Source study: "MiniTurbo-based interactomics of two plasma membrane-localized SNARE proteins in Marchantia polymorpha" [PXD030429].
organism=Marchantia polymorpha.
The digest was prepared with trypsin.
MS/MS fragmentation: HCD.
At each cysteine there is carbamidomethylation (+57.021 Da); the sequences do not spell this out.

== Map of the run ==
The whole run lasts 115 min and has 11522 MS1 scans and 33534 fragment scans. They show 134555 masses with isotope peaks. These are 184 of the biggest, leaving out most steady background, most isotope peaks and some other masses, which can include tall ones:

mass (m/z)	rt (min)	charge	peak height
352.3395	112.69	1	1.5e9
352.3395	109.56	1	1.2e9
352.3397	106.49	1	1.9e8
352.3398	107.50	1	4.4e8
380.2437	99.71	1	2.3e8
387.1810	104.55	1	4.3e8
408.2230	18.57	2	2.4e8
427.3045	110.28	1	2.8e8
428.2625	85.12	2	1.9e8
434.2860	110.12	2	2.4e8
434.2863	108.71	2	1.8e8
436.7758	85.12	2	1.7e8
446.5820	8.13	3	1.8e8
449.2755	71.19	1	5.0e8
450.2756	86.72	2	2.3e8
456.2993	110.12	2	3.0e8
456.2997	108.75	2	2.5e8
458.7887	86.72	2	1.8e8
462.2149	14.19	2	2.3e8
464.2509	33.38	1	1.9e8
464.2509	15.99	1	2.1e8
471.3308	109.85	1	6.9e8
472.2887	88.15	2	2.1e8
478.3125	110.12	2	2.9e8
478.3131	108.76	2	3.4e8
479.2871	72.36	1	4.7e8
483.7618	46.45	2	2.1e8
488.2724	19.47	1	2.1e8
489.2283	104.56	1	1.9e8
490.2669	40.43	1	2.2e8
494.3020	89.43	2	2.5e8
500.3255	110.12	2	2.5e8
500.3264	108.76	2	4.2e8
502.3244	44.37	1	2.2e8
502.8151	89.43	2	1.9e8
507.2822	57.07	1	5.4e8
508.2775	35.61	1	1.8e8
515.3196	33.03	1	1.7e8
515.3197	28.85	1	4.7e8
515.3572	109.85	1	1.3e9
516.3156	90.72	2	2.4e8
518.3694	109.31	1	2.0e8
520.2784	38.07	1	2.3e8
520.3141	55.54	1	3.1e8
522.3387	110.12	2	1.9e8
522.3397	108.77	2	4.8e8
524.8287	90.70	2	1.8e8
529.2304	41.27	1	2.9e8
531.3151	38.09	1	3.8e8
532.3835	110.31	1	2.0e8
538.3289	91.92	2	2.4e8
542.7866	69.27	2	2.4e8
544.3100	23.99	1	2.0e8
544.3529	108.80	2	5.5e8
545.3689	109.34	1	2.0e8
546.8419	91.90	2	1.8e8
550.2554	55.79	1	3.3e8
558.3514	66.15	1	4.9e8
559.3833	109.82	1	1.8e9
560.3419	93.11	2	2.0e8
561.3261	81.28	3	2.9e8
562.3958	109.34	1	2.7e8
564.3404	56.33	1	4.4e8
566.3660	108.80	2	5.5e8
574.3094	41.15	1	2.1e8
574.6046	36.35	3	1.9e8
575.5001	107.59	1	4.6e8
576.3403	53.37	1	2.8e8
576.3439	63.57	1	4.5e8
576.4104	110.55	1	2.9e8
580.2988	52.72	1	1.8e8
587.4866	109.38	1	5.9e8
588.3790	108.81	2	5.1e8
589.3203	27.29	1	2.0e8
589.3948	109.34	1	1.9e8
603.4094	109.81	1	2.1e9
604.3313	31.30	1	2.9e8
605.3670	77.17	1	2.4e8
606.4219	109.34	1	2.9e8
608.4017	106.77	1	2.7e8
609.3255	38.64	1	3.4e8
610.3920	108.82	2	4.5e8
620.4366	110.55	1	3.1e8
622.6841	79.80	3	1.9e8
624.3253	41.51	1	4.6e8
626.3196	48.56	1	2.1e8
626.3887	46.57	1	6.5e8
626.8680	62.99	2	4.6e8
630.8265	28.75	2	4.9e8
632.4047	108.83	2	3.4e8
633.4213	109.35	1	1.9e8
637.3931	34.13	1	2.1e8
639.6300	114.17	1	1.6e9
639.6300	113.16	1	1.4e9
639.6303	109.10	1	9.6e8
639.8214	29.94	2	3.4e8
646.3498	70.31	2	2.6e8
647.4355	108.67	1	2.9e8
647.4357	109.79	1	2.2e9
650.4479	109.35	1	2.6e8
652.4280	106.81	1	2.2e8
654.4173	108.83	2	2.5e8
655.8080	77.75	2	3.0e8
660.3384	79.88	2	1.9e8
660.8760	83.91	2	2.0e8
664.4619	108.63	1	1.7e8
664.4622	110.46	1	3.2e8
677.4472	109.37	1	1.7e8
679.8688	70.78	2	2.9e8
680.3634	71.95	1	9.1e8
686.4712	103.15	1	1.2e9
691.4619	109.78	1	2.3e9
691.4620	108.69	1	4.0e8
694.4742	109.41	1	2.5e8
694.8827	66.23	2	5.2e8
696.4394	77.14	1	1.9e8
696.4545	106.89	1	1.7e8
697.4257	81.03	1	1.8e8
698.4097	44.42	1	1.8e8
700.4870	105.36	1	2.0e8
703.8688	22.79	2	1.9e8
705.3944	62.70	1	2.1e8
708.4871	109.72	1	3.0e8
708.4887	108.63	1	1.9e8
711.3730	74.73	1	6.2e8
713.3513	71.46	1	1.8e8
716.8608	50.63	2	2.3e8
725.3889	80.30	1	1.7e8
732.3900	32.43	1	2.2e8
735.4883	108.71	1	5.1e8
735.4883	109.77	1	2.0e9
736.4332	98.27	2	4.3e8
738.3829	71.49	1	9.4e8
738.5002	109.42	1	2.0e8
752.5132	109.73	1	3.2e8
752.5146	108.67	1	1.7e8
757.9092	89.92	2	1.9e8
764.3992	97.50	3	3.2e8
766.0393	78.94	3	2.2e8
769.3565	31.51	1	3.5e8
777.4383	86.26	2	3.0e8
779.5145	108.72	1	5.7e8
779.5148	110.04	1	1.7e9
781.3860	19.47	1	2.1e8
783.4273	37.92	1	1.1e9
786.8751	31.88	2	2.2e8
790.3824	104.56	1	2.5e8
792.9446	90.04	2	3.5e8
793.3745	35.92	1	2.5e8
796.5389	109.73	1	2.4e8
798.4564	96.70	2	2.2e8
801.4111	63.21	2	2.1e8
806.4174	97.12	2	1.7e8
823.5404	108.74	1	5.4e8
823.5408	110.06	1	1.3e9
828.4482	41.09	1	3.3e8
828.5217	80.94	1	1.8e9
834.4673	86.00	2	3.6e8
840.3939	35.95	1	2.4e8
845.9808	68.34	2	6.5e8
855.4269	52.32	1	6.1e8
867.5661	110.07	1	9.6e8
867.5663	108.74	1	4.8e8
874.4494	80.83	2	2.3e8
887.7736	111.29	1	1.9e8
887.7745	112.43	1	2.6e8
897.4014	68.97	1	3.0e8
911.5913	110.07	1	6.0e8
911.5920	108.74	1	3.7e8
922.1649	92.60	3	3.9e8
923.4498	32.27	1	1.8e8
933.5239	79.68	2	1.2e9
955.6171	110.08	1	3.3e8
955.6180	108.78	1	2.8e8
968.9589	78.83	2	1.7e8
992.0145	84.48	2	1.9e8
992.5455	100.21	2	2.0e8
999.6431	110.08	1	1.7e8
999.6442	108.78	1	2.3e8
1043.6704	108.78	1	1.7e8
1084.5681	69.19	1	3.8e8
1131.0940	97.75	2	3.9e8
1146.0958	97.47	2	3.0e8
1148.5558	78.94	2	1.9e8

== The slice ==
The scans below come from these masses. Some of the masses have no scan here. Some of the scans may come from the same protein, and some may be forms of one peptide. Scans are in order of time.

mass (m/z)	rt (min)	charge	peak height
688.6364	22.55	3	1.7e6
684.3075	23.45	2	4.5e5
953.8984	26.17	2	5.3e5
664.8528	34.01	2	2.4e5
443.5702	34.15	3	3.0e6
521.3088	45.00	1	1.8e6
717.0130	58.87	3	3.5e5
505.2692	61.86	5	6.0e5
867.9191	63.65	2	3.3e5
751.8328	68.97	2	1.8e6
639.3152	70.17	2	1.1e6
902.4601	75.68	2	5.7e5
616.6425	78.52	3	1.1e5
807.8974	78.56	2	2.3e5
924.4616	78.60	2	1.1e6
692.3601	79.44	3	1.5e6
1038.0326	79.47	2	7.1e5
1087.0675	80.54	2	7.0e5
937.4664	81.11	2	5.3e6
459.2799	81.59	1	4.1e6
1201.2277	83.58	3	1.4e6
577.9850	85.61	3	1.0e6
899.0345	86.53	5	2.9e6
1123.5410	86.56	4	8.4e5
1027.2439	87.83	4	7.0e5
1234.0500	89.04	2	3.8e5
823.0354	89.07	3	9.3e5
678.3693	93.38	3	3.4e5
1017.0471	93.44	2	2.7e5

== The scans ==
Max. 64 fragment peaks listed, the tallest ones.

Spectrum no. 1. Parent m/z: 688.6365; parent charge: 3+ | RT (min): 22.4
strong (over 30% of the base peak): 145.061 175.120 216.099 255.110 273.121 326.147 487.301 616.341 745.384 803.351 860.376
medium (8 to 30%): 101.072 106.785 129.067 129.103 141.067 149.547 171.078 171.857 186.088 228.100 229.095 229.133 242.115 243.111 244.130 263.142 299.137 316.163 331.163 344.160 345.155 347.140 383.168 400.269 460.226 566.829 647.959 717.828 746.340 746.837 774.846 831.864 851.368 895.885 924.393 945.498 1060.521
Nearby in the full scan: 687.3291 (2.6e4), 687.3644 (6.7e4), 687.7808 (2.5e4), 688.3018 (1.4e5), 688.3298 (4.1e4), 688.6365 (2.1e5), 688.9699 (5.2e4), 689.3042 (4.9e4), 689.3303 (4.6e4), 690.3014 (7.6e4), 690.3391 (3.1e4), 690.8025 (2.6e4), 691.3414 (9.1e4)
Ions assigned: y(1) = 175.120, y(3) = 400.269, y(4) = 487.301, y(5) = 616.341, y(6) = 745.384, y(8) = 945.498, y(9) = 1060.521, y(13)++ = 717.828, y(14)++ = 746.340, y(15)++ = 774.846, y(16)++ = 803.351, y(17)++ = 831.864, y(18)++ = 860.376, y(19)++ = 895.885, y(20)++ = 924.393, b(2) = 145.061, b(3) = 216.099, b(4) = 273.121, b(5) = 344.160, y(18)-H2O++ = 851.368, b(4)-H2O = 255.110, b(5)-H2O = 326.147, b(6)-H2O = 383.168, a(5) = 316.163, GA-CO internal = 101.072, GA internal = 129.067, GAG internal = 186.088, GGGG internal = 229.095, GAGG internal = 243.111, y(14)++ isotope = 746.837
Plausible peptides: {"SGAGAGGGGGGSDDDSIEESPKR via the M+1 peak": "99%"}

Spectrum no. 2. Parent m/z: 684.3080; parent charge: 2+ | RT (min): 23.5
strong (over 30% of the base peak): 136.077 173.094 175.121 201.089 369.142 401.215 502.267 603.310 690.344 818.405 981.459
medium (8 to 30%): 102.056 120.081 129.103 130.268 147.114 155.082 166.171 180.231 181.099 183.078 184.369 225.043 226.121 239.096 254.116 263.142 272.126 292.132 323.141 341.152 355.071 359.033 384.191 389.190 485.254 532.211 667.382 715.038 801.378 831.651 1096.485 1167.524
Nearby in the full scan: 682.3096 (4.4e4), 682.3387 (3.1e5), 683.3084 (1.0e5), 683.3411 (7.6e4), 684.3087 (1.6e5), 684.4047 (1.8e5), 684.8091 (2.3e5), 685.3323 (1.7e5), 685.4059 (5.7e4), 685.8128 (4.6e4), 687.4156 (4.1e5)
Ions assigned: y(1) = 175.121, y(3) = 401.215, y(4) = 502.267, y(5) = 603.310, y(6) = 690.344, y(7) = 818.405, y(8) = 981.459, y(9) = 1096.485, y(10) = 1167.524, b(2) = 201.089, b(3) = 272.126, y(3)-NH3 = 384.191, y(7)-NH3 = 801.378, b(2)-H2O = 183.078, b(3)-H2O = 254.116, b(4)-H2O = 369.142, b(5)-H2O = 532.211, a(1) = 102.056, a(2) = 173.094, YQ internal = 292.132, immonium Y = 136.077
Plausible peptides: {"EAADYQSTTPER": "99%"}

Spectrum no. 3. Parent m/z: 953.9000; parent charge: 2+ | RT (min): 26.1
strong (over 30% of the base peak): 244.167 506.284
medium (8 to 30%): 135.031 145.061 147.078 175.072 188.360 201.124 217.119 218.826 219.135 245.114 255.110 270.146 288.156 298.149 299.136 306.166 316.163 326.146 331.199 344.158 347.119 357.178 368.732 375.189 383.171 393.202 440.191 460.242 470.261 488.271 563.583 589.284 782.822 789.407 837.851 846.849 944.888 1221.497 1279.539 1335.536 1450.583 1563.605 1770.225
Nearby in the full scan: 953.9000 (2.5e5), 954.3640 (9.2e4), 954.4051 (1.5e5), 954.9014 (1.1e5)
Ions assigned: y(2) = 244.167, y(3) = 331.199, y(4) = 460.242, y(5) = 589.284, y(7) = 789.407, b(2) = 145.061, b(5) = 344.158, y(19)-NH3++ = 837.851, b(4)-H2O = 255.110, b(5)-H2O = 326.146, b(6)-H2O = 383.171, b(7)-H2O = 440.191, a(5) = 316.163, parent-H2O++ = 944.888
Plausible peptides: {"SGAGAGGGGGGSDDDSIEESPK": "90%"}

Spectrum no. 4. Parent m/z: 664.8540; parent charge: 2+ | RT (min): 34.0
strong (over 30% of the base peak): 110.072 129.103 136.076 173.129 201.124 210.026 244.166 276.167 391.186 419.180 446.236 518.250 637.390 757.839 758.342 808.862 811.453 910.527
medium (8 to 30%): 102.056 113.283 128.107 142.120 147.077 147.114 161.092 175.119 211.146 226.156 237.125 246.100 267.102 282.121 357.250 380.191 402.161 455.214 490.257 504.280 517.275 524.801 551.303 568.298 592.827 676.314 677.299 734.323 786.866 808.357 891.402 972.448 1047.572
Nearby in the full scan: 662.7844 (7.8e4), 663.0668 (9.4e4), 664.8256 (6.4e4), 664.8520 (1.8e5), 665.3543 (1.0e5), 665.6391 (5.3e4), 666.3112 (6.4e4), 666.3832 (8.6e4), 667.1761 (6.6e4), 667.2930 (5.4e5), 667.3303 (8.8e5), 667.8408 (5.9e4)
Ions assigned: y(1) = 147.114, y(2) = 244.166, y(3) = 357.250, y(7) = 811.453, y(8) = 910.527, y(10)++ = 592.827, b(3) = 282.121, b(4) = 419.180, b(5) = 518.250, b(9) = 972.448, y(1)-H2O = 129.103, y(2)-H2O = 226.156, a(4) = 391.186, a(5) = 490.257, PVEE internal = 455.214, PVEEL internal = 568.298, immonium E = 102.056, immonium H = 110.072
Plausible peptides: {"GSHHVPVEELPK": "99%"}

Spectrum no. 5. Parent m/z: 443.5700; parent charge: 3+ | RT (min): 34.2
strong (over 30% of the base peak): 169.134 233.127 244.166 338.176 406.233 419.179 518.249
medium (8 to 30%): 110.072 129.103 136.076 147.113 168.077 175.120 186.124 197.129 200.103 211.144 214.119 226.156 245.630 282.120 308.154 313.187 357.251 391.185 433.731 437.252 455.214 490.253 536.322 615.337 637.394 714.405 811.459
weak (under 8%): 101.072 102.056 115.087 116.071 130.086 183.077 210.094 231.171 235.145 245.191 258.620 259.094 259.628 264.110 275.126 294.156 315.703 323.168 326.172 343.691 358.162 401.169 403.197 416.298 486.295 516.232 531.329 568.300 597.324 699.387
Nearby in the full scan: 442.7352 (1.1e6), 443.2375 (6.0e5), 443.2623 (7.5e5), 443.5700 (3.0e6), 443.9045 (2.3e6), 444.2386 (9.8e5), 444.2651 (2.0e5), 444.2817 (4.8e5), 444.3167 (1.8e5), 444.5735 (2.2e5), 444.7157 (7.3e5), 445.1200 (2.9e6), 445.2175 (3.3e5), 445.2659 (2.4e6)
Same neutral mass as scan 4, in a different charge state and at about the same time. Shared peaks include scan 4's b(3), b(4), b(5), y(1), y(2), y(3) and y(7).
Ions assigned: y(1) = 147.113, y(2) = 244.166, y(3) = 357.251, y(4) = 486.295, y(5) = 615.337, y(6) = 714.405, y(7) = 811.459, y(7)++ = 406.233, b(3) = 282.120, b(4) = 419.179, b(4)++ = 210.094, b(5) = 518.249, b(5)++ = 259.628, b(6)++ = 308.154, y(1)-H2O = 129.103, y(1)-NH3 = 130.086, y(2)-H2O = 226.156, y(5)-H2O = 597.324, b(3)-H2O = 264.110, b(4)-H2O = 401.169, a(4) = 391.185, a(5) = 490.253, PVE internal = 326.172, VEE internal = 358.162, PVEE internal = 455.214, PVEEL internal = 568.300, immonium E = 102.056, immonium H = 110.072
Plausible peptides: {"GSHHVPVEELPK": "99%"}

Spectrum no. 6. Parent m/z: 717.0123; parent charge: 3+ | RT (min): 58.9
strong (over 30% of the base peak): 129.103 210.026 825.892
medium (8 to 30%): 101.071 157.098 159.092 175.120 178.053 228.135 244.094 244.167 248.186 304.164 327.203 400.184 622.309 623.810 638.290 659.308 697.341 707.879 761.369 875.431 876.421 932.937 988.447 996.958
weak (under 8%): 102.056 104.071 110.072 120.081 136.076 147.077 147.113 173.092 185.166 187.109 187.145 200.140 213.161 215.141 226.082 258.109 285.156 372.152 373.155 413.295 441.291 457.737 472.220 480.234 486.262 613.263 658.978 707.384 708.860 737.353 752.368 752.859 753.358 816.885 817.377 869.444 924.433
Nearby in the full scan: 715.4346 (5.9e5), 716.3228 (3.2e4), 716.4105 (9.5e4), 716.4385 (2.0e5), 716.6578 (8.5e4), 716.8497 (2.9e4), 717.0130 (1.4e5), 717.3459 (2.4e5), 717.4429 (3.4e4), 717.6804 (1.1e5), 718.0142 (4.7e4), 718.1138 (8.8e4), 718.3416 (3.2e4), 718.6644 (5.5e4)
Ions assigned: y(1) = 175.120, y(2) = 304.164, y(11)++ = 623.810, y(12)++ = 697.341, y(13)++ = 761.369, y(14)++ = 825.892, y(15)++ = 875.431, y(16)++ = 932.937, y(17)++ = 996.958, b(2) = 157.098, b(3) = 285.156, b(4) = 400.184, y(5)-NH3 = 659.308, y(13)-H2O++ = 752.368, y(13)-NH3++ = 752.859, y(14)-H2O++ = 816.885, y(14)-NH3++ = 817.377, y(16)-NH3++ = 924.433, y(17)-NH3++ = 988.447, a(2) = 129.103, immonium Q = 101.071, immonium E = 102.056, immonium F = 120.081, y(13)-NH3++ isotope = 753.358
Plausible peptides: {"GVQDVEQFPETVGSSREER": "99%"}

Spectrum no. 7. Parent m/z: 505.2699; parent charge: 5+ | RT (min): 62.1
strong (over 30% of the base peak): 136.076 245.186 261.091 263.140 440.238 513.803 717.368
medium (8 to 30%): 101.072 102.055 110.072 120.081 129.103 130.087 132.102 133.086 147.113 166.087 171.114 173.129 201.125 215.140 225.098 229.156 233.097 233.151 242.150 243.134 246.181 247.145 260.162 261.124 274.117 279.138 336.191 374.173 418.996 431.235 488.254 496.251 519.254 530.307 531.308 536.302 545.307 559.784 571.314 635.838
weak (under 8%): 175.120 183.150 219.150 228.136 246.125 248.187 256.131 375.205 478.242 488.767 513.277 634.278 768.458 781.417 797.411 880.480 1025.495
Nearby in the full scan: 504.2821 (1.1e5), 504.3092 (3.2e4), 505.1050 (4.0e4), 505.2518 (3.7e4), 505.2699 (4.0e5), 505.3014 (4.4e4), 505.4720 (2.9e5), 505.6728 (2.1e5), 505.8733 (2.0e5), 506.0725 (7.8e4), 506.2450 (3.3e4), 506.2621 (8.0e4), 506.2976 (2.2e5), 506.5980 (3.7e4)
Ions assigned: y(1) = 147.113, y(2) = 246.181, y(9)++ = 513.803, y(10)++ = 571.314, y(11)++ = 635.838, y(12)++ = 717.368, b(2) = 225.098, b(5) = 496.251, b(9)++ = 440.238, b(10)++ = 488.767, b(11)++ = 545.307, y(1)-H2O = 129.103, y(1)-NH3 = 130.087, y(2)-NH3 = 229.156, b(5)-H2O = 478.242, b(9)-H2O++ = 431.235, b(11)-H2O++ = 536.302, SI-CO internal = 173.129, SI internal = 201.125, PSA internal = 256.131, immonium E = 102.055, immonium H = 110.072, immonium Y = 136.076
Plausible peptides: {"HSISAKPSAPLYEDPERGDLLVK": "99%"}

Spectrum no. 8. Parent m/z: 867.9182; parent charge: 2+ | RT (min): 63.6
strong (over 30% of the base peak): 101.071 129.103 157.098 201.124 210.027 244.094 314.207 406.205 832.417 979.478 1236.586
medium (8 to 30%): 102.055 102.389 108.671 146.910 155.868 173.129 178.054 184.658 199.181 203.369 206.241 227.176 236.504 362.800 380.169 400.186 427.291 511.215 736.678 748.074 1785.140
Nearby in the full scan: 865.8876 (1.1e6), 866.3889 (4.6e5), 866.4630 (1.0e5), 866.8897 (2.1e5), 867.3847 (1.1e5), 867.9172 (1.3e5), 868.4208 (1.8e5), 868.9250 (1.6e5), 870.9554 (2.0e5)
Ions assigned: y(4) = 406.205, y(8) = 832.417, y(9) = 979.478, y(11) = 1236.586, b(2) = 157.098, b(4) = 400.186, a(2) = 129.103, immonium Q = 101.071, immonium E = 102.055
Plausible peptides: {"GVQDVEQFPETVGSSR": "90%"}

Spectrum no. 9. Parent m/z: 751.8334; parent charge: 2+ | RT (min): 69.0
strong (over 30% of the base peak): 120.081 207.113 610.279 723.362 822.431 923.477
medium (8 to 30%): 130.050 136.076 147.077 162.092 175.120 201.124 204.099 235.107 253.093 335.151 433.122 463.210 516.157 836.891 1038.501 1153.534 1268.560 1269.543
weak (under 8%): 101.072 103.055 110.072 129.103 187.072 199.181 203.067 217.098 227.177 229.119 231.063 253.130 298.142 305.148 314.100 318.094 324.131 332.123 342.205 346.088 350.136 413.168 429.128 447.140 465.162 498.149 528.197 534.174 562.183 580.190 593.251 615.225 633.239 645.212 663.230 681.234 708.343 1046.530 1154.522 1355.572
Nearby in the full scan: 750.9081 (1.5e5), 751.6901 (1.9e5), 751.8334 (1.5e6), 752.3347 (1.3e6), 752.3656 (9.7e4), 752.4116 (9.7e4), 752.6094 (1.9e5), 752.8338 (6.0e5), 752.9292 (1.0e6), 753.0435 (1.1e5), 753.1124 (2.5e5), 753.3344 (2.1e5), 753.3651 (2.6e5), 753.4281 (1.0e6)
Ions assigned: y(1) = 175.120, y(2) = 335.151, y(3) = 463.210, y(4) = 610.279, y(5) = 723.362, y(6) = 822.431, y(7) = 923.477, y(8) = 1038.501, y(9) = 1153.534, y(10) = 1268.560, b(2) = 235.107, b(3) = 350.136, b(4) = 465.162, b(5) = 580.190, b(6) = 681.234, y(4)-NH3 = 593.251, b(2)-H2O = 217.098, b(3)-H2O = 332.123, b(5)-H2O = 562.183, b(6)-H2O = 663.230, a(2) = 207.113, TV internal = 201.124, SD internal = 203.067, DD internal = 231.063, SDD internal = 318.094, DDD internal = 346.088, SDDD internal = 433.122, DDDT internal = 447.140, immonium Q = 101.072, immonium F = 120.081
Plausible peptides: {"FSDDDTVIFQCR": "99%"}

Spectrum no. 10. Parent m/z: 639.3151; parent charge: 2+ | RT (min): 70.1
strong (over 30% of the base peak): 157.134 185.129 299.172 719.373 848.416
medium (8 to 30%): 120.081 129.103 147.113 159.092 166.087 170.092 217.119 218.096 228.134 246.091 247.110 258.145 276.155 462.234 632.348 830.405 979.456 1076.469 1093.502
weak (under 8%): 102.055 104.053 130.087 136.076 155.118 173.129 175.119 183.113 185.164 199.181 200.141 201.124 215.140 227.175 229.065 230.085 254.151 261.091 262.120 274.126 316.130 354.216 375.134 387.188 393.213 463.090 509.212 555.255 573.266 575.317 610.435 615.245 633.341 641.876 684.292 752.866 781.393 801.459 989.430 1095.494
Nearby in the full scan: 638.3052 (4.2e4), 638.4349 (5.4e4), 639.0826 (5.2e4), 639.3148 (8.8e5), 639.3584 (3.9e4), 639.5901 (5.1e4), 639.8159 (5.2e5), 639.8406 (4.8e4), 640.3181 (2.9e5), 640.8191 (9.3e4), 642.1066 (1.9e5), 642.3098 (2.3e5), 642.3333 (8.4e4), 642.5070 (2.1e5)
Ions assigned: y(1) = 147.113, y(2) = 276.155, y(3) = 462.234, y(4) = 575.317, y(6) = 719.373, y(7) = 848.416, y(8) = 979.456, y(9) = 1093.502, b(2) = 185.129, b(3) = 299.172, y(1)-H2O = 129.103, y(1)-NH3 = 130.087, y(2)-H2O = 258.145, y(7)-H2O = 830.405, y(9)-NH3 = 1076.469, a(2) = 157.134, LN-CO internal = 200.141, NM-CO internal = 218.096, LN internal = 228.134, NM internal = 246.091, ME internal = 261.091, WE internal = 316.130, NME internal = 375.134, ESGL internal = 387.188, immonium E = 102.055, immonium M = 104.053, immonium W = 159.092
Plausible peptides: {"ALNMESGLWEK": "99%"}

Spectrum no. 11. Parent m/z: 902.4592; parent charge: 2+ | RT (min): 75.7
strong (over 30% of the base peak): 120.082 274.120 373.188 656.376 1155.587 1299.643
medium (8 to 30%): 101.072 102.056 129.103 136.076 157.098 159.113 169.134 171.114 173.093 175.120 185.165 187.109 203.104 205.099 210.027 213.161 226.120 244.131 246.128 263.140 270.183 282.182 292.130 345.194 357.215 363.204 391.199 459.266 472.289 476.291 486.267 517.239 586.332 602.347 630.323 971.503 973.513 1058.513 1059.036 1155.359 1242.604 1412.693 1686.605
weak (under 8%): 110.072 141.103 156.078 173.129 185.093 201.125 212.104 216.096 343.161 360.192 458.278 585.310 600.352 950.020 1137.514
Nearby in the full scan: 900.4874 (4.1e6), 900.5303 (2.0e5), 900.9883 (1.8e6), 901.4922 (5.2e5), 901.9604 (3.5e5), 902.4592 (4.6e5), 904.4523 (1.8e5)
Ions assigned: y(1) = 175.120, y(4) = 472.289, y(6) = 656.376, y(9) = 971.503, y(11) = 1155.587, y(13) = 1299.643, b(2) = 205.099, b(3) = 292.130, b(4) = 391.199, b(3)-H2O = 274.120, b(4)-H2O = 373.188, b(7)-H2O = 630.323, a(4) = 363.204, SP-CO internal = 157.098, SV-CO internal = 159.113, IG internal = 171.114, SL-CO internal = 173.129, SP internal = 185.093, VI-CO internal = 185.165, SV internal = 187.109, SL internal = 201.125, VI internal = 213.161, GSV-H2O internal = 226.120, GSV internal = 244.131, VIG internal = 270.183, GSVI internal = 357.215, immonium F = 120.082
Plausible peptides: {"FGSVIGSPSPSMPSPSLR via the M+1 peak": "99%"}

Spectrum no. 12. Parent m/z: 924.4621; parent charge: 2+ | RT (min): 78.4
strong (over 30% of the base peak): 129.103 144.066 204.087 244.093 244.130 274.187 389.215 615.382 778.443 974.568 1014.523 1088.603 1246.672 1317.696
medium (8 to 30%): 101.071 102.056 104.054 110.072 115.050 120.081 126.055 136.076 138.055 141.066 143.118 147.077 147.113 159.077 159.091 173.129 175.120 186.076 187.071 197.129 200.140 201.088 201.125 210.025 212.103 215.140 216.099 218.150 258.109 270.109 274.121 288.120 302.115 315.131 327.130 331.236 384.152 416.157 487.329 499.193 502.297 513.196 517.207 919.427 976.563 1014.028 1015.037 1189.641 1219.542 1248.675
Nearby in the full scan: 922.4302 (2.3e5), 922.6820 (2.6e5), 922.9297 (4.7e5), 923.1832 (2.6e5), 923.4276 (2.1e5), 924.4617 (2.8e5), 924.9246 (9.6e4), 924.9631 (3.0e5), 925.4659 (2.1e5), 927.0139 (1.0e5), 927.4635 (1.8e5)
Ions assigned: y(1) = 175.120, y(2) = 274.187, y(3) = 389.215, y(4) = 502.297, y(5) = 615.382, y(6) = 778.443, y(8) = 974.568, y(9) = 1088.603, y(10) = 1189.641, y(11) = 1246.672, y(12) = 1317.696, b(2) = 115.050, b(3) = 244.093, b(4) = 315.131, b(5)-H2O = 384.152, b(6)-H2O = 513.196, a(3) = 216.099, AS-H2O internal = 141.066, AS internal = 159.077, GE internal = 187.071, PV internal = 197.129, EA internal = 201.088, NP internal = 212.103, GEA internal = 258.109, EAS-H2O internal = 270.109, EAS internal = 288.120, immonium E = 102.056, immonium Y = 136.076
Plausible peptides: {"GGEASEAGTNPVYLIDVR": "99%"}

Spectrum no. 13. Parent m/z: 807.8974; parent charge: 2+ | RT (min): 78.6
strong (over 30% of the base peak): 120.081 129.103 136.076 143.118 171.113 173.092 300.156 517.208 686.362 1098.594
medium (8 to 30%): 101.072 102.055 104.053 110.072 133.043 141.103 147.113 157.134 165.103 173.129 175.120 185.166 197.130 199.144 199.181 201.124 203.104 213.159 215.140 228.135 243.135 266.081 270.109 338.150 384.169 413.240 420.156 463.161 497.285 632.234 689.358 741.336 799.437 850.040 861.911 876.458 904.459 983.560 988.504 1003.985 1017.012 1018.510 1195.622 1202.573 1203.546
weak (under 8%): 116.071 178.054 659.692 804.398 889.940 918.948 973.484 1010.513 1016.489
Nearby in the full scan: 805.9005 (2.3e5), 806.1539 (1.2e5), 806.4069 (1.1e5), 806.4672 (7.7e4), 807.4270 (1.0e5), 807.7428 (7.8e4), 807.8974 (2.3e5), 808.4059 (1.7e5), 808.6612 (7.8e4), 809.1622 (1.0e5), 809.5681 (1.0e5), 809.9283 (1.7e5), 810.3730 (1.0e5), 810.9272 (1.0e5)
Ions assigned: y(2) = 266.081, y(4) = 420.156, y(5) = 517.208, y(6) = 632.234, y(11) = 1202.573, b(2) = 171.113, b(3) = 300.156, b(4) = 413.240, b(9) = 983.560, b(10) = 1098.594, a(2) = 143.118, PFRAVD internal = 686.362, immonium E = 102.055, immonium F = 120.081, immonium C(cam) = 133.043
Plausible peptides: {"AVELPFRAVDPPGCS": "90%"}

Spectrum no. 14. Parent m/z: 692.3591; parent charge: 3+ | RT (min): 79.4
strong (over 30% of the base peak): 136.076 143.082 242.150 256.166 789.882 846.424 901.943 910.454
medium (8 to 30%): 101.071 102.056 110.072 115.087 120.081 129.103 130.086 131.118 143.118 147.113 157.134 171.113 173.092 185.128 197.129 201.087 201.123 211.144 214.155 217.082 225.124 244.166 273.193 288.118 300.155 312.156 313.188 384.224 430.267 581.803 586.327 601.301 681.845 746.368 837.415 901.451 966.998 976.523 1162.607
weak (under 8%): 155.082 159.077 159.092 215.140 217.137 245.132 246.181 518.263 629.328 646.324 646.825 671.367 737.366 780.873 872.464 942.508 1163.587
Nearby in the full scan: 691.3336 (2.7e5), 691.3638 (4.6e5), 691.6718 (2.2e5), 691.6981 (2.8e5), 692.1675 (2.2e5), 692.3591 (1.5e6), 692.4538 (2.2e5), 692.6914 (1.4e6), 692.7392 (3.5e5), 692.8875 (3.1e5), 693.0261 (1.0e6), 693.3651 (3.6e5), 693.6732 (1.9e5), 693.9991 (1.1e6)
Ions assigned: y(1) = 147.113, y(2) = 246.181, y(4) = 430.267, y(8) = 976.523, y(9) = 1162.607, y(9)++ = 581.803, y(10)++ = 646.324, y(11)++ = 681.845, y(12)++ = 746.368, y(13)++ = 789.882, y(14)++ = 846.424, y(15)++ = 910.454, y(16)++ = 966.998, b(2) = 143.082, b(3) = 256.166, b(4) = 384.224, y(1)-H2O = 129.103, y(1)-NH3 = 130.086, y(12)-H2O++ = 737.366, y(13)-H2O++ = 780.873, y(14)-H2O++ = 837.415, y(15)-H2O++ = 901.451, y(15)-NH3++ = 901.943, a(2) = 115.087, AL-CO internal = 157.134, EA-CO internal = 173.092, AL internal = 185.128, EA internal = 201.087, LS internal = 201.123, LQ-CO internal = 214.155, SE internal = 217.082, LQ internal = 242.150, SEA internal = 288.118, ALQ internal = 313.188, immonium Q = 101.071, immonium E = 102.056, immonium F = 120.081, immonium W = 159.092, y(10)++ isotope = 646.825
Plausible peptides: {"AALQLSEAEWENRFPSVK": "99%"}

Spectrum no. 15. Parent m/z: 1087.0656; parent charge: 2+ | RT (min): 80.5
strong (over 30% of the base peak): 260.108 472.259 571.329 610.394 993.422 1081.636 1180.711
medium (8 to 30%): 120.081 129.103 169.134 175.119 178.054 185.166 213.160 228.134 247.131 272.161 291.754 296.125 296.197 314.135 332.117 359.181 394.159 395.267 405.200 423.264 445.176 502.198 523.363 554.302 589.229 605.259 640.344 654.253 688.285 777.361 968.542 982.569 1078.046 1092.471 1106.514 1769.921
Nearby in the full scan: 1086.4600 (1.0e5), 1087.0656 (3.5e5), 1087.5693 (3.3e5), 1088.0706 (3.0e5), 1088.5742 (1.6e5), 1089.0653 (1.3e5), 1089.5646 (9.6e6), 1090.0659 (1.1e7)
Ions assigned: y(2) = 247.131, y(4) = 405.200, y(10) = 993.422, y(11) = 1092.471, b(2) = 213.160, b(4) = 472.259, b(5) = 571.329, b(9) = 982.569, b(10) = 1081.636, b(11) = 1180.711, b(5)-NH3 = 554.302, b(6)-H2O = 640.344, a(2) = 185.166, parent-H2O++ = 1078.046, QV internal = 228.134, MQ internal = 260.108, TGL internal = 272.161, PSE-H2O internal = 296.125, PVV internal = 296.197, PSE internal = 314.135, PVVV internal = 395.267, PSEM internal = 445.176, PSEMG internal = 502.198, PSEMGS internal = 589.229
Plausible peptides: {"LVMQVSKPVVVPSEMGSTGLD": "90%"}

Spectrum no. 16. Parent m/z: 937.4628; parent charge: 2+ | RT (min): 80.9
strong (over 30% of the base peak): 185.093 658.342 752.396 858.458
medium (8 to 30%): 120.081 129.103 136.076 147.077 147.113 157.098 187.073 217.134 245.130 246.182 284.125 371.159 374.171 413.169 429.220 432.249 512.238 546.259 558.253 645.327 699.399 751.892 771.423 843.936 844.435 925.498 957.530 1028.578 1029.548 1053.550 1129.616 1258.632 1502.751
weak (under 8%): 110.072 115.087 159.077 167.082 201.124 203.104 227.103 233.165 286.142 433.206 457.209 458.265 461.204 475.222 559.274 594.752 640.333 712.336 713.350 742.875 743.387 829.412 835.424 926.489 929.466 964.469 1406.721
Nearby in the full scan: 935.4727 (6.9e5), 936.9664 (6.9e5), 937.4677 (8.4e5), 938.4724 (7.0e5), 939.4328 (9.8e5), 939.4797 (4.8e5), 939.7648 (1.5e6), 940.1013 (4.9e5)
Ions assigned: y(1) = 147.113, y(2) = 246.182, y(4) = 432.249, y(6) = 658.342, y(7) = 771.423, y(8) = 858.458, y(9) = 957.530, y(10) = 1028.578, y(11) = 1129.616, y(14)++ = 751.892, y(16)++ = 843.936, b(2) = 187.073, b(3) = 284.125, b(4) = 371.159, y(1)-H2O = 129.103, y(6)-H2O = 640.333, y(14)-NH3++ = 743.387, y(16)-NH3++ = 835.424, a(2) = 159.077, PS-CO internal = 157.098, PS-H2O internal = 167.082, PS internal = 185.093, SI internal = 201.124, PF-CO internal = 217.134, PE internal = 227.103, PF internal = 245.130, GEV internal = 286.142, PFE internal = 374.171, PEGE internal = 413.169, SPFE internal = 461.204, PFET internal = 475.222, PEGEV internal = 512.238, PFETA internal = 546.259, PFETAV internal = 645.327, immonium F = 120.081, y(14)++ isotope = 752.396, y(16)++ isotope = 844.435
Plausible peptides: {"DAPSPFETAVSIPEGEVK via the M+1 peak": "99%"}

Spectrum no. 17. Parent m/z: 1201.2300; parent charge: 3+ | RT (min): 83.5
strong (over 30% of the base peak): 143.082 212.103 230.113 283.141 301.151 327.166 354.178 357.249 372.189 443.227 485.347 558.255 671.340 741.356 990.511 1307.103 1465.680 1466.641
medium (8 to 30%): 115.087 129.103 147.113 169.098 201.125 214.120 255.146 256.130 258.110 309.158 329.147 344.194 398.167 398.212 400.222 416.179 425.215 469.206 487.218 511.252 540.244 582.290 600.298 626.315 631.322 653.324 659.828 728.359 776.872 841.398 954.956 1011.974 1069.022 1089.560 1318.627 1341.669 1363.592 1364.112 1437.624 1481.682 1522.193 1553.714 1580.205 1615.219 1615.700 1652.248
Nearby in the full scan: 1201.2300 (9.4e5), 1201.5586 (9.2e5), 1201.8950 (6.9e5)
Ions assigned: y(1) = 147.113, y(3) = 357.249, y(4) = 485.347, y(9) = 990.511, y(10) = 1089.560, y(12)++ = 631.322, y(13) = 1318.627, y(13)++ = 659.828, y(14) = 1481.682, y(14)++ = 741.356, y(15)++ = 776.872, y(16)++ = 841.398, y(19)++ = 954.956, y(21)++ = 1069.022, y(25)++ = 1307.103, y(26)++ = 1364.112, y(27)++ = 1437.624, y(30)++ = 1580.205, b(2) = 143.082, b(3) = 230.113, b(4) = 301.151, b(5) = 372.189, b(6) = 443.227, b(7) = 558.255, b(8) = 671.340, b(9) = 728.359, y(1)-H2O = 129.103, b(3)-H2O = 212.103, b(4)-H2O = 283.141, b(5)-H2O = 354.178, b(6)-H2O = 425.215, b(7)-H2O = 540.244, b(8)-H2O = 653.324, a(2) = 115.087, a(5) = 344.194, AAA internal = 214.120, AAD internal = 258.110, AAAD internal = 329.147
Plausible peptides: {"AASAAADLGFNGCCVLN(deam)GGLEAYGGDVSSSEDKPLK": "45%", "AASAAADLGFNGCCVLNGGLEAYGGDVSSSEDKPLK via the M+1 peak": "40%"}
Either deamidation, or the instrument picked a heavier isotope.

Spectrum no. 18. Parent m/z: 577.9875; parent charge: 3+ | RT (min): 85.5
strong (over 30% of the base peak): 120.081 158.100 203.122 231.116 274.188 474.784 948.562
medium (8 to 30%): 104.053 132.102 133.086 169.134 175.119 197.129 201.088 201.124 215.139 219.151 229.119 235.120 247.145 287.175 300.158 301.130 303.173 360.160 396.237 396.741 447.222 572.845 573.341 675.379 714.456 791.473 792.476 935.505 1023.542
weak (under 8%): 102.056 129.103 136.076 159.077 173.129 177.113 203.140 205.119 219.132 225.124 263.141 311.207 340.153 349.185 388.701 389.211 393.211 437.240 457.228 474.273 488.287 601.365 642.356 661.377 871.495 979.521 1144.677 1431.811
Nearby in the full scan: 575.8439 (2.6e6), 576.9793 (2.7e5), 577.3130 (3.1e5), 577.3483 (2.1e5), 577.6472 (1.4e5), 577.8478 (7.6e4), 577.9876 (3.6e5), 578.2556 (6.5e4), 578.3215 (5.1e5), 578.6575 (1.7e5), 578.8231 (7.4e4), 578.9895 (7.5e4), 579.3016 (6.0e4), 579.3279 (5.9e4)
Ions assigned: y(1) = 175.119, y(2) = 274.188, y(3) = 389.211, y(4) = 488.287, y(5) = 601.365, y(6) = 714.456, y(8) = 948.562, y(8)++ = 474.784, y(10) = 1144.677, y(10)++ = 572.845, b(2) = 231.116, b(3) = 360.160, a(2) = 203.122, PV-CO internal = 169.134, PV internal = 197.129, VE-CO internal = 201.124, VE internal = 229.119, PH internal = 235.120, VELD internal = 457.228, PHLLVD internal = 675.379, immonium E = 102.056, immonium M = 104.053, y(10)++ isotope = 573.341
Plausible peptides: {"MVELDPVPHLLVDVR": "99%"}

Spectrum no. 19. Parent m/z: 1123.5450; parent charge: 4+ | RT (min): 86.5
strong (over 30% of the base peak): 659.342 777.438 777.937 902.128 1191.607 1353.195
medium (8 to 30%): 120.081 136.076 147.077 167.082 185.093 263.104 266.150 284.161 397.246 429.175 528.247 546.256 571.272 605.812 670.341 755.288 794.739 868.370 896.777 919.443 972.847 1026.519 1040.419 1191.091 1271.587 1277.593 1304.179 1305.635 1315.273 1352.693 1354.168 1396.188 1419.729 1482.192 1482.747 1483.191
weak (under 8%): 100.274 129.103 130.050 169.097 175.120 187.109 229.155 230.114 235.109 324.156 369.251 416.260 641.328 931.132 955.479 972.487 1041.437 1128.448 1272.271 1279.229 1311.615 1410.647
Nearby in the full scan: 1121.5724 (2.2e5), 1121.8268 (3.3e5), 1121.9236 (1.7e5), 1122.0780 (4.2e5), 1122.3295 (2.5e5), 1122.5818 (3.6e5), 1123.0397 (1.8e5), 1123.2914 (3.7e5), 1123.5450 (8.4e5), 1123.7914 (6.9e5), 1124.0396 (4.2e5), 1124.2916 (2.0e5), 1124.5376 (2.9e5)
Ions assigned: y(1) = 175.120, y(3) = 416.260, y(10)++ = 605.812, y(16)++ = 955.479, y(20)++ = 1191.091, y(22)++ = 1304.179, y(23)++ = 1352.693, y(23)+++ = 902.128, y(24)++ = 1396.188, y(24)+++ = 931.132, y(33)+++ = 1277.593, b(2) = 263.104, b(5) = 546.256, b(6) = 659.342, b(8) = 919.443, b(4)-H2O = 429.175, b(5)-H2O = 528.247, b(6)-H2O = 641.328, a(2) = 235.109, PS-H2O internal = 167.082, SV-H2O internal = 169.097, PS internal = 185.093, SV internal = 187.109, PSV-H2O internal = 266.150, PSV internal = 284.161, PPE internal = 324.156, PSVL internal = 397.246, PYDSYE internal = 755.288, immonium F = 120.081, immonium Y = 136.076, y(23)++ isotope = 1353.195
Plausible peptides: {"FDPSVLPYDSYEIGDSPPEPINFEVEKVDHEAAKEELQR via the M+2 peak": "90%"}

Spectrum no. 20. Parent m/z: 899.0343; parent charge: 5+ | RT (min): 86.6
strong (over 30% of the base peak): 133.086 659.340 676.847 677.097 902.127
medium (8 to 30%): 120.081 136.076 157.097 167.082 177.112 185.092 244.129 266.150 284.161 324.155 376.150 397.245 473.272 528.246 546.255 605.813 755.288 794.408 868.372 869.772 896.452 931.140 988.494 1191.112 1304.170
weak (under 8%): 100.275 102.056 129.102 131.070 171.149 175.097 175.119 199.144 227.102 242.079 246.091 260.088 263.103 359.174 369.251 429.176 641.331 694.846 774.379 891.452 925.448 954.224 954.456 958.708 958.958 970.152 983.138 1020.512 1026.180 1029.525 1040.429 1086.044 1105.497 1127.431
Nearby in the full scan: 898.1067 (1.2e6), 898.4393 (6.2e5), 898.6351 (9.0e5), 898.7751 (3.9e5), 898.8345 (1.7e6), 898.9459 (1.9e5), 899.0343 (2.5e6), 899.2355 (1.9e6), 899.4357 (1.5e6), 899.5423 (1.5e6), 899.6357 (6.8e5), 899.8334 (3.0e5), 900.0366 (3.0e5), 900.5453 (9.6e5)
Ions assigned: y(1) = 175.119, y(10)++ = 605.813, y(18)++ = 1086.044, y(20)++ = 1191.112, y(20)+++ = 794.408, y(22)++ = 1304.170, y(22)+++ = 869.772, y(23)+++ = 902.127, y(24)+++ = 931.140, y(26)+++ = 988.494, y(27)+++ = 1026.180, b(2) = 263.103, b(5) = 546.255, b(6) = 659.340, y(17)-NH3++ = 1020.512, b(4)-H2O = 429.176, b(5)-H2O = 528.246, b(6)-H2O = 641.331, PS-CO internal = 157.097, PS-H2O internal = 167.082, PS internal = 185.092, PE internal = 227.102, GDS-H2O internal = 242.079, GDS internal = 260.088, PSV-H2O internal = 266.150, PSV internal = 284.161, PPE internal = 324.155, PYD internal = 376.150, PSVL internal = 397.245, PYDSYE internal = 755.288, immonium E = 102.056, immonium F = 120.081, immonium Y = 136.076
Plausible peptides: {"FDPSVLPYDSYEIGDSPPEPINFEVEKVDHEAAKEELQR via the M+2 peak": "90%"}

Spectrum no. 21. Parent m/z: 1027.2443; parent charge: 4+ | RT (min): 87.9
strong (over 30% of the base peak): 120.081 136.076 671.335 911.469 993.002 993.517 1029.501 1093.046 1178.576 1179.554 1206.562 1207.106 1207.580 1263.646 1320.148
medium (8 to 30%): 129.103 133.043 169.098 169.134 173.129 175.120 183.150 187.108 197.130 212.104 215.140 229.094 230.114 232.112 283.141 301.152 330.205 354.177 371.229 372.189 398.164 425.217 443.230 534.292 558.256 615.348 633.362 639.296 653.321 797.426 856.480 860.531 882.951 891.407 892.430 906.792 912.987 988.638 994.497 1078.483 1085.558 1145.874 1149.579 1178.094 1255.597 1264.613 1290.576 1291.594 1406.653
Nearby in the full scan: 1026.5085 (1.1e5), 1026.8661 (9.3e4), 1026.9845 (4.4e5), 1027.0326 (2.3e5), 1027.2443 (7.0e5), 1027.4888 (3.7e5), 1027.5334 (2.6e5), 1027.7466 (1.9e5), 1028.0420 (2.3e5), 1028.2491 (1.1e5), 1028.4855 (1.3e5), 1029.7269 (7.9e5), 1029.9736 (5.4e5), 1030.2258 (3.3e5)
Ions assigned: y(1) = 175.120, y(7) = 860.531, y(8) = 988.638, y(16)++ = 882.951, y(17)++ = 911.469, y(18)++ = 993.002, y(20)++ = 1093.046, y(21)++ = 1149.579, y(22)++ = 1178.094, y(24)++ = 1263.646, y(25)++ = 1320.148, b(3) = 230.114, b(4) = 301.152, b(5) = 372.189, b(6) = 443.230, b(7) = 558.256, b(8) = 671.335, y(5)-NH3 = 633.362, b(3)-H2O = 212.104, b(4)-H2O = 283.141, b(5)-H2O = 354.177, b(6)-H2O = 425.217, b(8)-H2O = 653.321, VS-H2O internal = 169.098, VS internal = 187.108, NGG internal = 229.094, immonium F = 120.081, immonium C(cam) = 133.043, immonium Y = 136.076
Plausible peptides: {"AASAAADLGFNGCCVLNGGLEAYGGDVSSSEDKPLKFLSR via the M+2 peak": "80%", "AASAAADLGFN(deam)GCCVLNGGLEAYGGDVSSSEDKPLKFLSR via the M+1 peak": "10%"}
Either deamidation, or the instrument picked a heavier isotope.

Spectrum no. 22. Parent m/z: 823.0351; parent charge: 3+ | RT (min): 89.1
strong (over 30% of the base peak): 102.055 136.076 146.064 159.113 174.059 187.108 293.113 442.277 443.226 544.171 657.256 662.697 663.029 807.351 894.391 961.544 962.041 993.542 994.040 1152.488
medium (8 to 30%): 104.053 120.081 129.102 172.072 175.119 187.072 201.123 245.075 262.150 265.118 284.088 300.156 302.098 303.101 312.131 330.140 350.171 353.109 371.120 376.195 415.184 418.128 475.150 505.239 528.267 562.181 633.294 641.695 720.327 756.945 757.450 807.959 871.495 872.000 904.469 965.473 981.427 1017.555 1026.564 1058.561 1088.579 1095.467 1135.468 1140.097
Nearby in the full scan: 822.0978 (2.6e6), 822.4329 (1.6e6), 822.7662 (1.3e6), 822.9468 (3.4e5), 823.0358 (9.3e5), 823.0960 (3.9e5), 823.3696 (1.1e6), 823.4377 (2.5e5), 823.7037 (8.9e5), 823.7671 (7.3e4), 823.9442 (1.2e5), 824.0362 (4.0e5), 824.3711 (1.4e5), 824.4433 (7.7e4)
Ions assigned: y(1) = 175.119, y(2) = 262.150, y(3) = 376.195, y(4) = 505.239, y(5) = 633.294, y(6) = 720.327, y(8) = 894.391, y(9) = 981.427, y(10) = 1095.467, y(11) = 1152.488, b(1) = 174.059, b(2) = 303.101, b(3) = 418.128, b(4) = 475.150, b(5) = 562.181, y(11)-NH3 = 1135.468, b(5)-H2O = 544.171, b(6)-H2O = 657.256, a(1) = 146.064, EDG-H2O internal = 284.088, IGE internal = 300.156, EDG internal = 302.098, GELD internal = 415.184, immonium E = 102.055, immonium M = 104.053
Plausible peptides: {"(ac)-MEDGSLIGELDLGNSSSSQENSR": "99%"}

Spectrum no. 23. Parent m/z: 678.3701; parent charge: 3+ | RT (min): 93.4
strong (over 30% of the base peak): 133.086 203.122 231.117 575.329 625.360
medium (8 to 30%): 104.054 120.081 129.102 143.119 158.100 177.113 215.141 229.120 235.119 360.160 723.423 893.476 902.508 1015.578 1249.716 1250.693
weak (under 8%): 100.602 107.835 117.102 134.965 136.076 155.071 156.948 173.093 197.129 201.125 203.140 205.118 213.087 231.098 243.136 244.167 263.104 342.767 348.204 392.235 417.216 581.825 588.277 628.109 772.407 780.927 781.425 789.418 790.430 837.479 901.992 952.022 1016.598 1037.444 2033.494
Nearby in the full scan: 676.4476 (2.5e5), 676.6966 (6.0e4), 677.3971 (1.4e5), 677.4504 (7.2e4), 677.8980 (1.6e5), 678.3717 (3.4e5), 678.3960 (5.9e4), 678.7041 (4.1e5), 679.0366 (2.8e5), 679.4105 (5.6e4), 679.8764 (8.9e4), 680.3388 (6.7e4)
Relative to scan 18, this peptide measures about 301.15 Da heavier. The peaks in common include that scan's b(2) and b(3). Shifted by that mass, divided by the ion's charge: that scan's y(2) to 575.329 (y(5) here), y(4) to 789.418 (y(7) here), y(5) to 902.508 (y(8) here), y(8) to 1249.716 (y(11) here), y(8)++ to 625.360 (y(11)++ here).
Ions assigned: y(2) = 173.093, y(5) = 575.329, y(7) = 789.418, y(8) = 902.508, y(9) = 1015.578, y(11) = 1249.716, y(11)++ = 625.360, y(13)++ = 723.423, y(14)++ = 780.927, y(15)++ = 837.479, y(16)++ = 901.992, b(2) = 231.117, b(3) = 360.160, b(5) = 588.277, y(7)-NH3 = 772.407, y(16)-NH3++ = 893.476, a(2) = 203.122, PV internal = 197.129, VE-CO internal = 201.125, DP internal = 213.087, EL-CO internal = 215.141, VE internal = 229.120, PH internal = 235.119, EL internal = 243.136, PHL internal = 348.204, immonium M = 104.054, immonium F = 120.081, y(14)++ isotope = 781.425
Plausible peptides: {"MVELDPVPHLLVDVRFPG": "99%"}

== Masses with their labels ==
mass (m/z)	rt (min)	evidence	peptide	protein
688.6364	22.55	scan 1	SGAGAGGGGGGSDDDSIEESPKR via the M+1 peak	Rhodanese domain-containing protein (A0AAF6BBX4)
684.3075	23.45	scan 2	EAADYQSTTPER	LysM domain-containing protein (A0A176VD03)
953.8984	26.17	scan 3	SGAGAGGGGGGSDDDSIEESPK	Rhodanese domain-containing protein (A0AAF6BBX4)
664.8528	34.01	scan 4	GSHHVPVEELPK	Rhodanese domain-containing protein (A0AAF6BBX4)
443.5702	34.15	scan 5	GSHHVPVEELPK	Rhodanese domain-containing protein (A0AAF6BBX4)
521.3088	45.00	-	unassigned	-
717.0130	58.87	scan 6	GVQDVEQFPETVGSSREER	LysM domain-containing protein (A0A176VD03)
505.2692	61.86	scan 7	HSISAKPSAPLYEDPERGDLLVK	LysM domain-containing protein (A0A176VD03)
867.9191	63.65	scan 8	GVQDVEQFPETVGSSR	LysM domain-containing protein (A0A176VD03)
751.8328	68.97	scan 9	FSDDDTVIFQCR	Rhodanese domain-containing protein (A0AAF6BBX4)
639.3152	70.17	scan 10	ALNMESGLWEK	Rhodanese domain-containing protein (A0AAF6BBX4)
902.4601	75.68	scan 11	FGSVIGSPSPSMPSPSLR via the M+1 peak	LysM domain-containing protein (A0A176VD03)
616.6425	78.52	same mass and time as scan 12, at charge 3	GGEASEAGTNPVYLIDVR	Rhodanese domain-containing protein (A0AAF6BBX4)
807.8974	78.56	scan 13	AVELPFRAVDPPGCS	Rhodanese domain-containing protein (A0AAF6BBX4)
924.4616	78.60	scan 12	GGEASEAGTNPVYLIDVR	Rhodanese domain-containing protein (A0AAF6BBX4)
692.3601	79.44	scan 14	AALQLSEAEWENRFPSVK	Rhodanese domain-containing protein (A0AAF6BBX4)
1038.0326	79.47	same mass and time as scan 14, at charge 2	AALQLSEAEWENRFPSVK	Rhodanese domain-containing protein (A0AAF6BBX4)
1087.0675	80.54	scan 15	LVMQVSKPVVVPSEMGSTGLD	LysM domain-containing protein (A0A176VD03)
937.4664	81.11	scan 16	DAPSPFETAVSIPEGEVK via the M+1 peak	Rhodanese domain-containing protein (A0AAF6BBX4)
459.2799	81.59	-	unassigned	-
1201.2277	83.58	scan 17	AASAAADLGFNGCCVLN(deam)GGLEAYGGDVSSSEDKPLK (uncertain)	Rhodanese domain-containing protein (A0AAF6BBX4)
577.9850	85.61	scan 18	MVELDPVPHLLVDVR	Rhodanese domain-containing protein (A0AAF6BBX4)
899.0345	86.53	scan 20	FDPSVLPYDSYEIGDSPPEPINFEVEKVDHEAAKEELQR via the M+2 peak	Rhodanese domain-containing protein (A0AAF6BBX4)
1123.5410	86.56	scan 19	FDPSVLPYDSYEIGDSPPEPINFEVEKVDHEAAKEELQR via the M+2 peak	Rhodanese domain-containing protein (A0AAF6BBX4)
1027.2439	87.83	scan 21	AASAAADLGFNGCCVLNGGLEAYGGDVSSSEDKPLKFLSR via the M+2 peak (uncertain)	Rhodanese domain-containing protein (A0AAF6BBX4)
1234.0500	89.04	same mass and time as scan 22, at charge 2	(ac)-MEDGSLIGELDLGNSSSSQENSR	Rhodanese domain-containing protein (A0AAF6BBX4)
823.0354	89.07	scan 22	(ac)-MEDGSLIGELDLGNSSSSQENSR	Rhodanese domain-containing protein (A0AAF6BBX4)
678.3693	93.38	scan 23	MVELDPVPHLLVDVRFPG	Rhodanese domain-containing protein (A0AAF6BBX4)
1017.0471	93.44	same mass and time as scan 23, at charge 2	MVELDPVPHLLVDVRFPG	Rhodanese domain-containing protein (A0AAF6BBX4)

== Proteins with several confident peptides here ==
- Scans 1, 3, 4, 5, 9, 10, 12, 13, 14, 16, 17, 18, 19, 20, 21, 22 and 23: 15 peptides of Rhodanese domain-containing protein (Mp_4g20300, A0AAF6BBX4). These scans cover residues 1-46, 91-105, 115-132, 136-171, 192-231, 244-261, 274-296, 303-314 and 346-384 of its 387 residues.
- Scans 2, 6, 7, 8, 11 and 15: 6 peptides of LysM domain-containing protein (AXG93_4448s1050, A0A176VD03). These scans cover residues 335-357, 596-613, 782-793, 980-998 and 1296-1316 of its 1783 residues.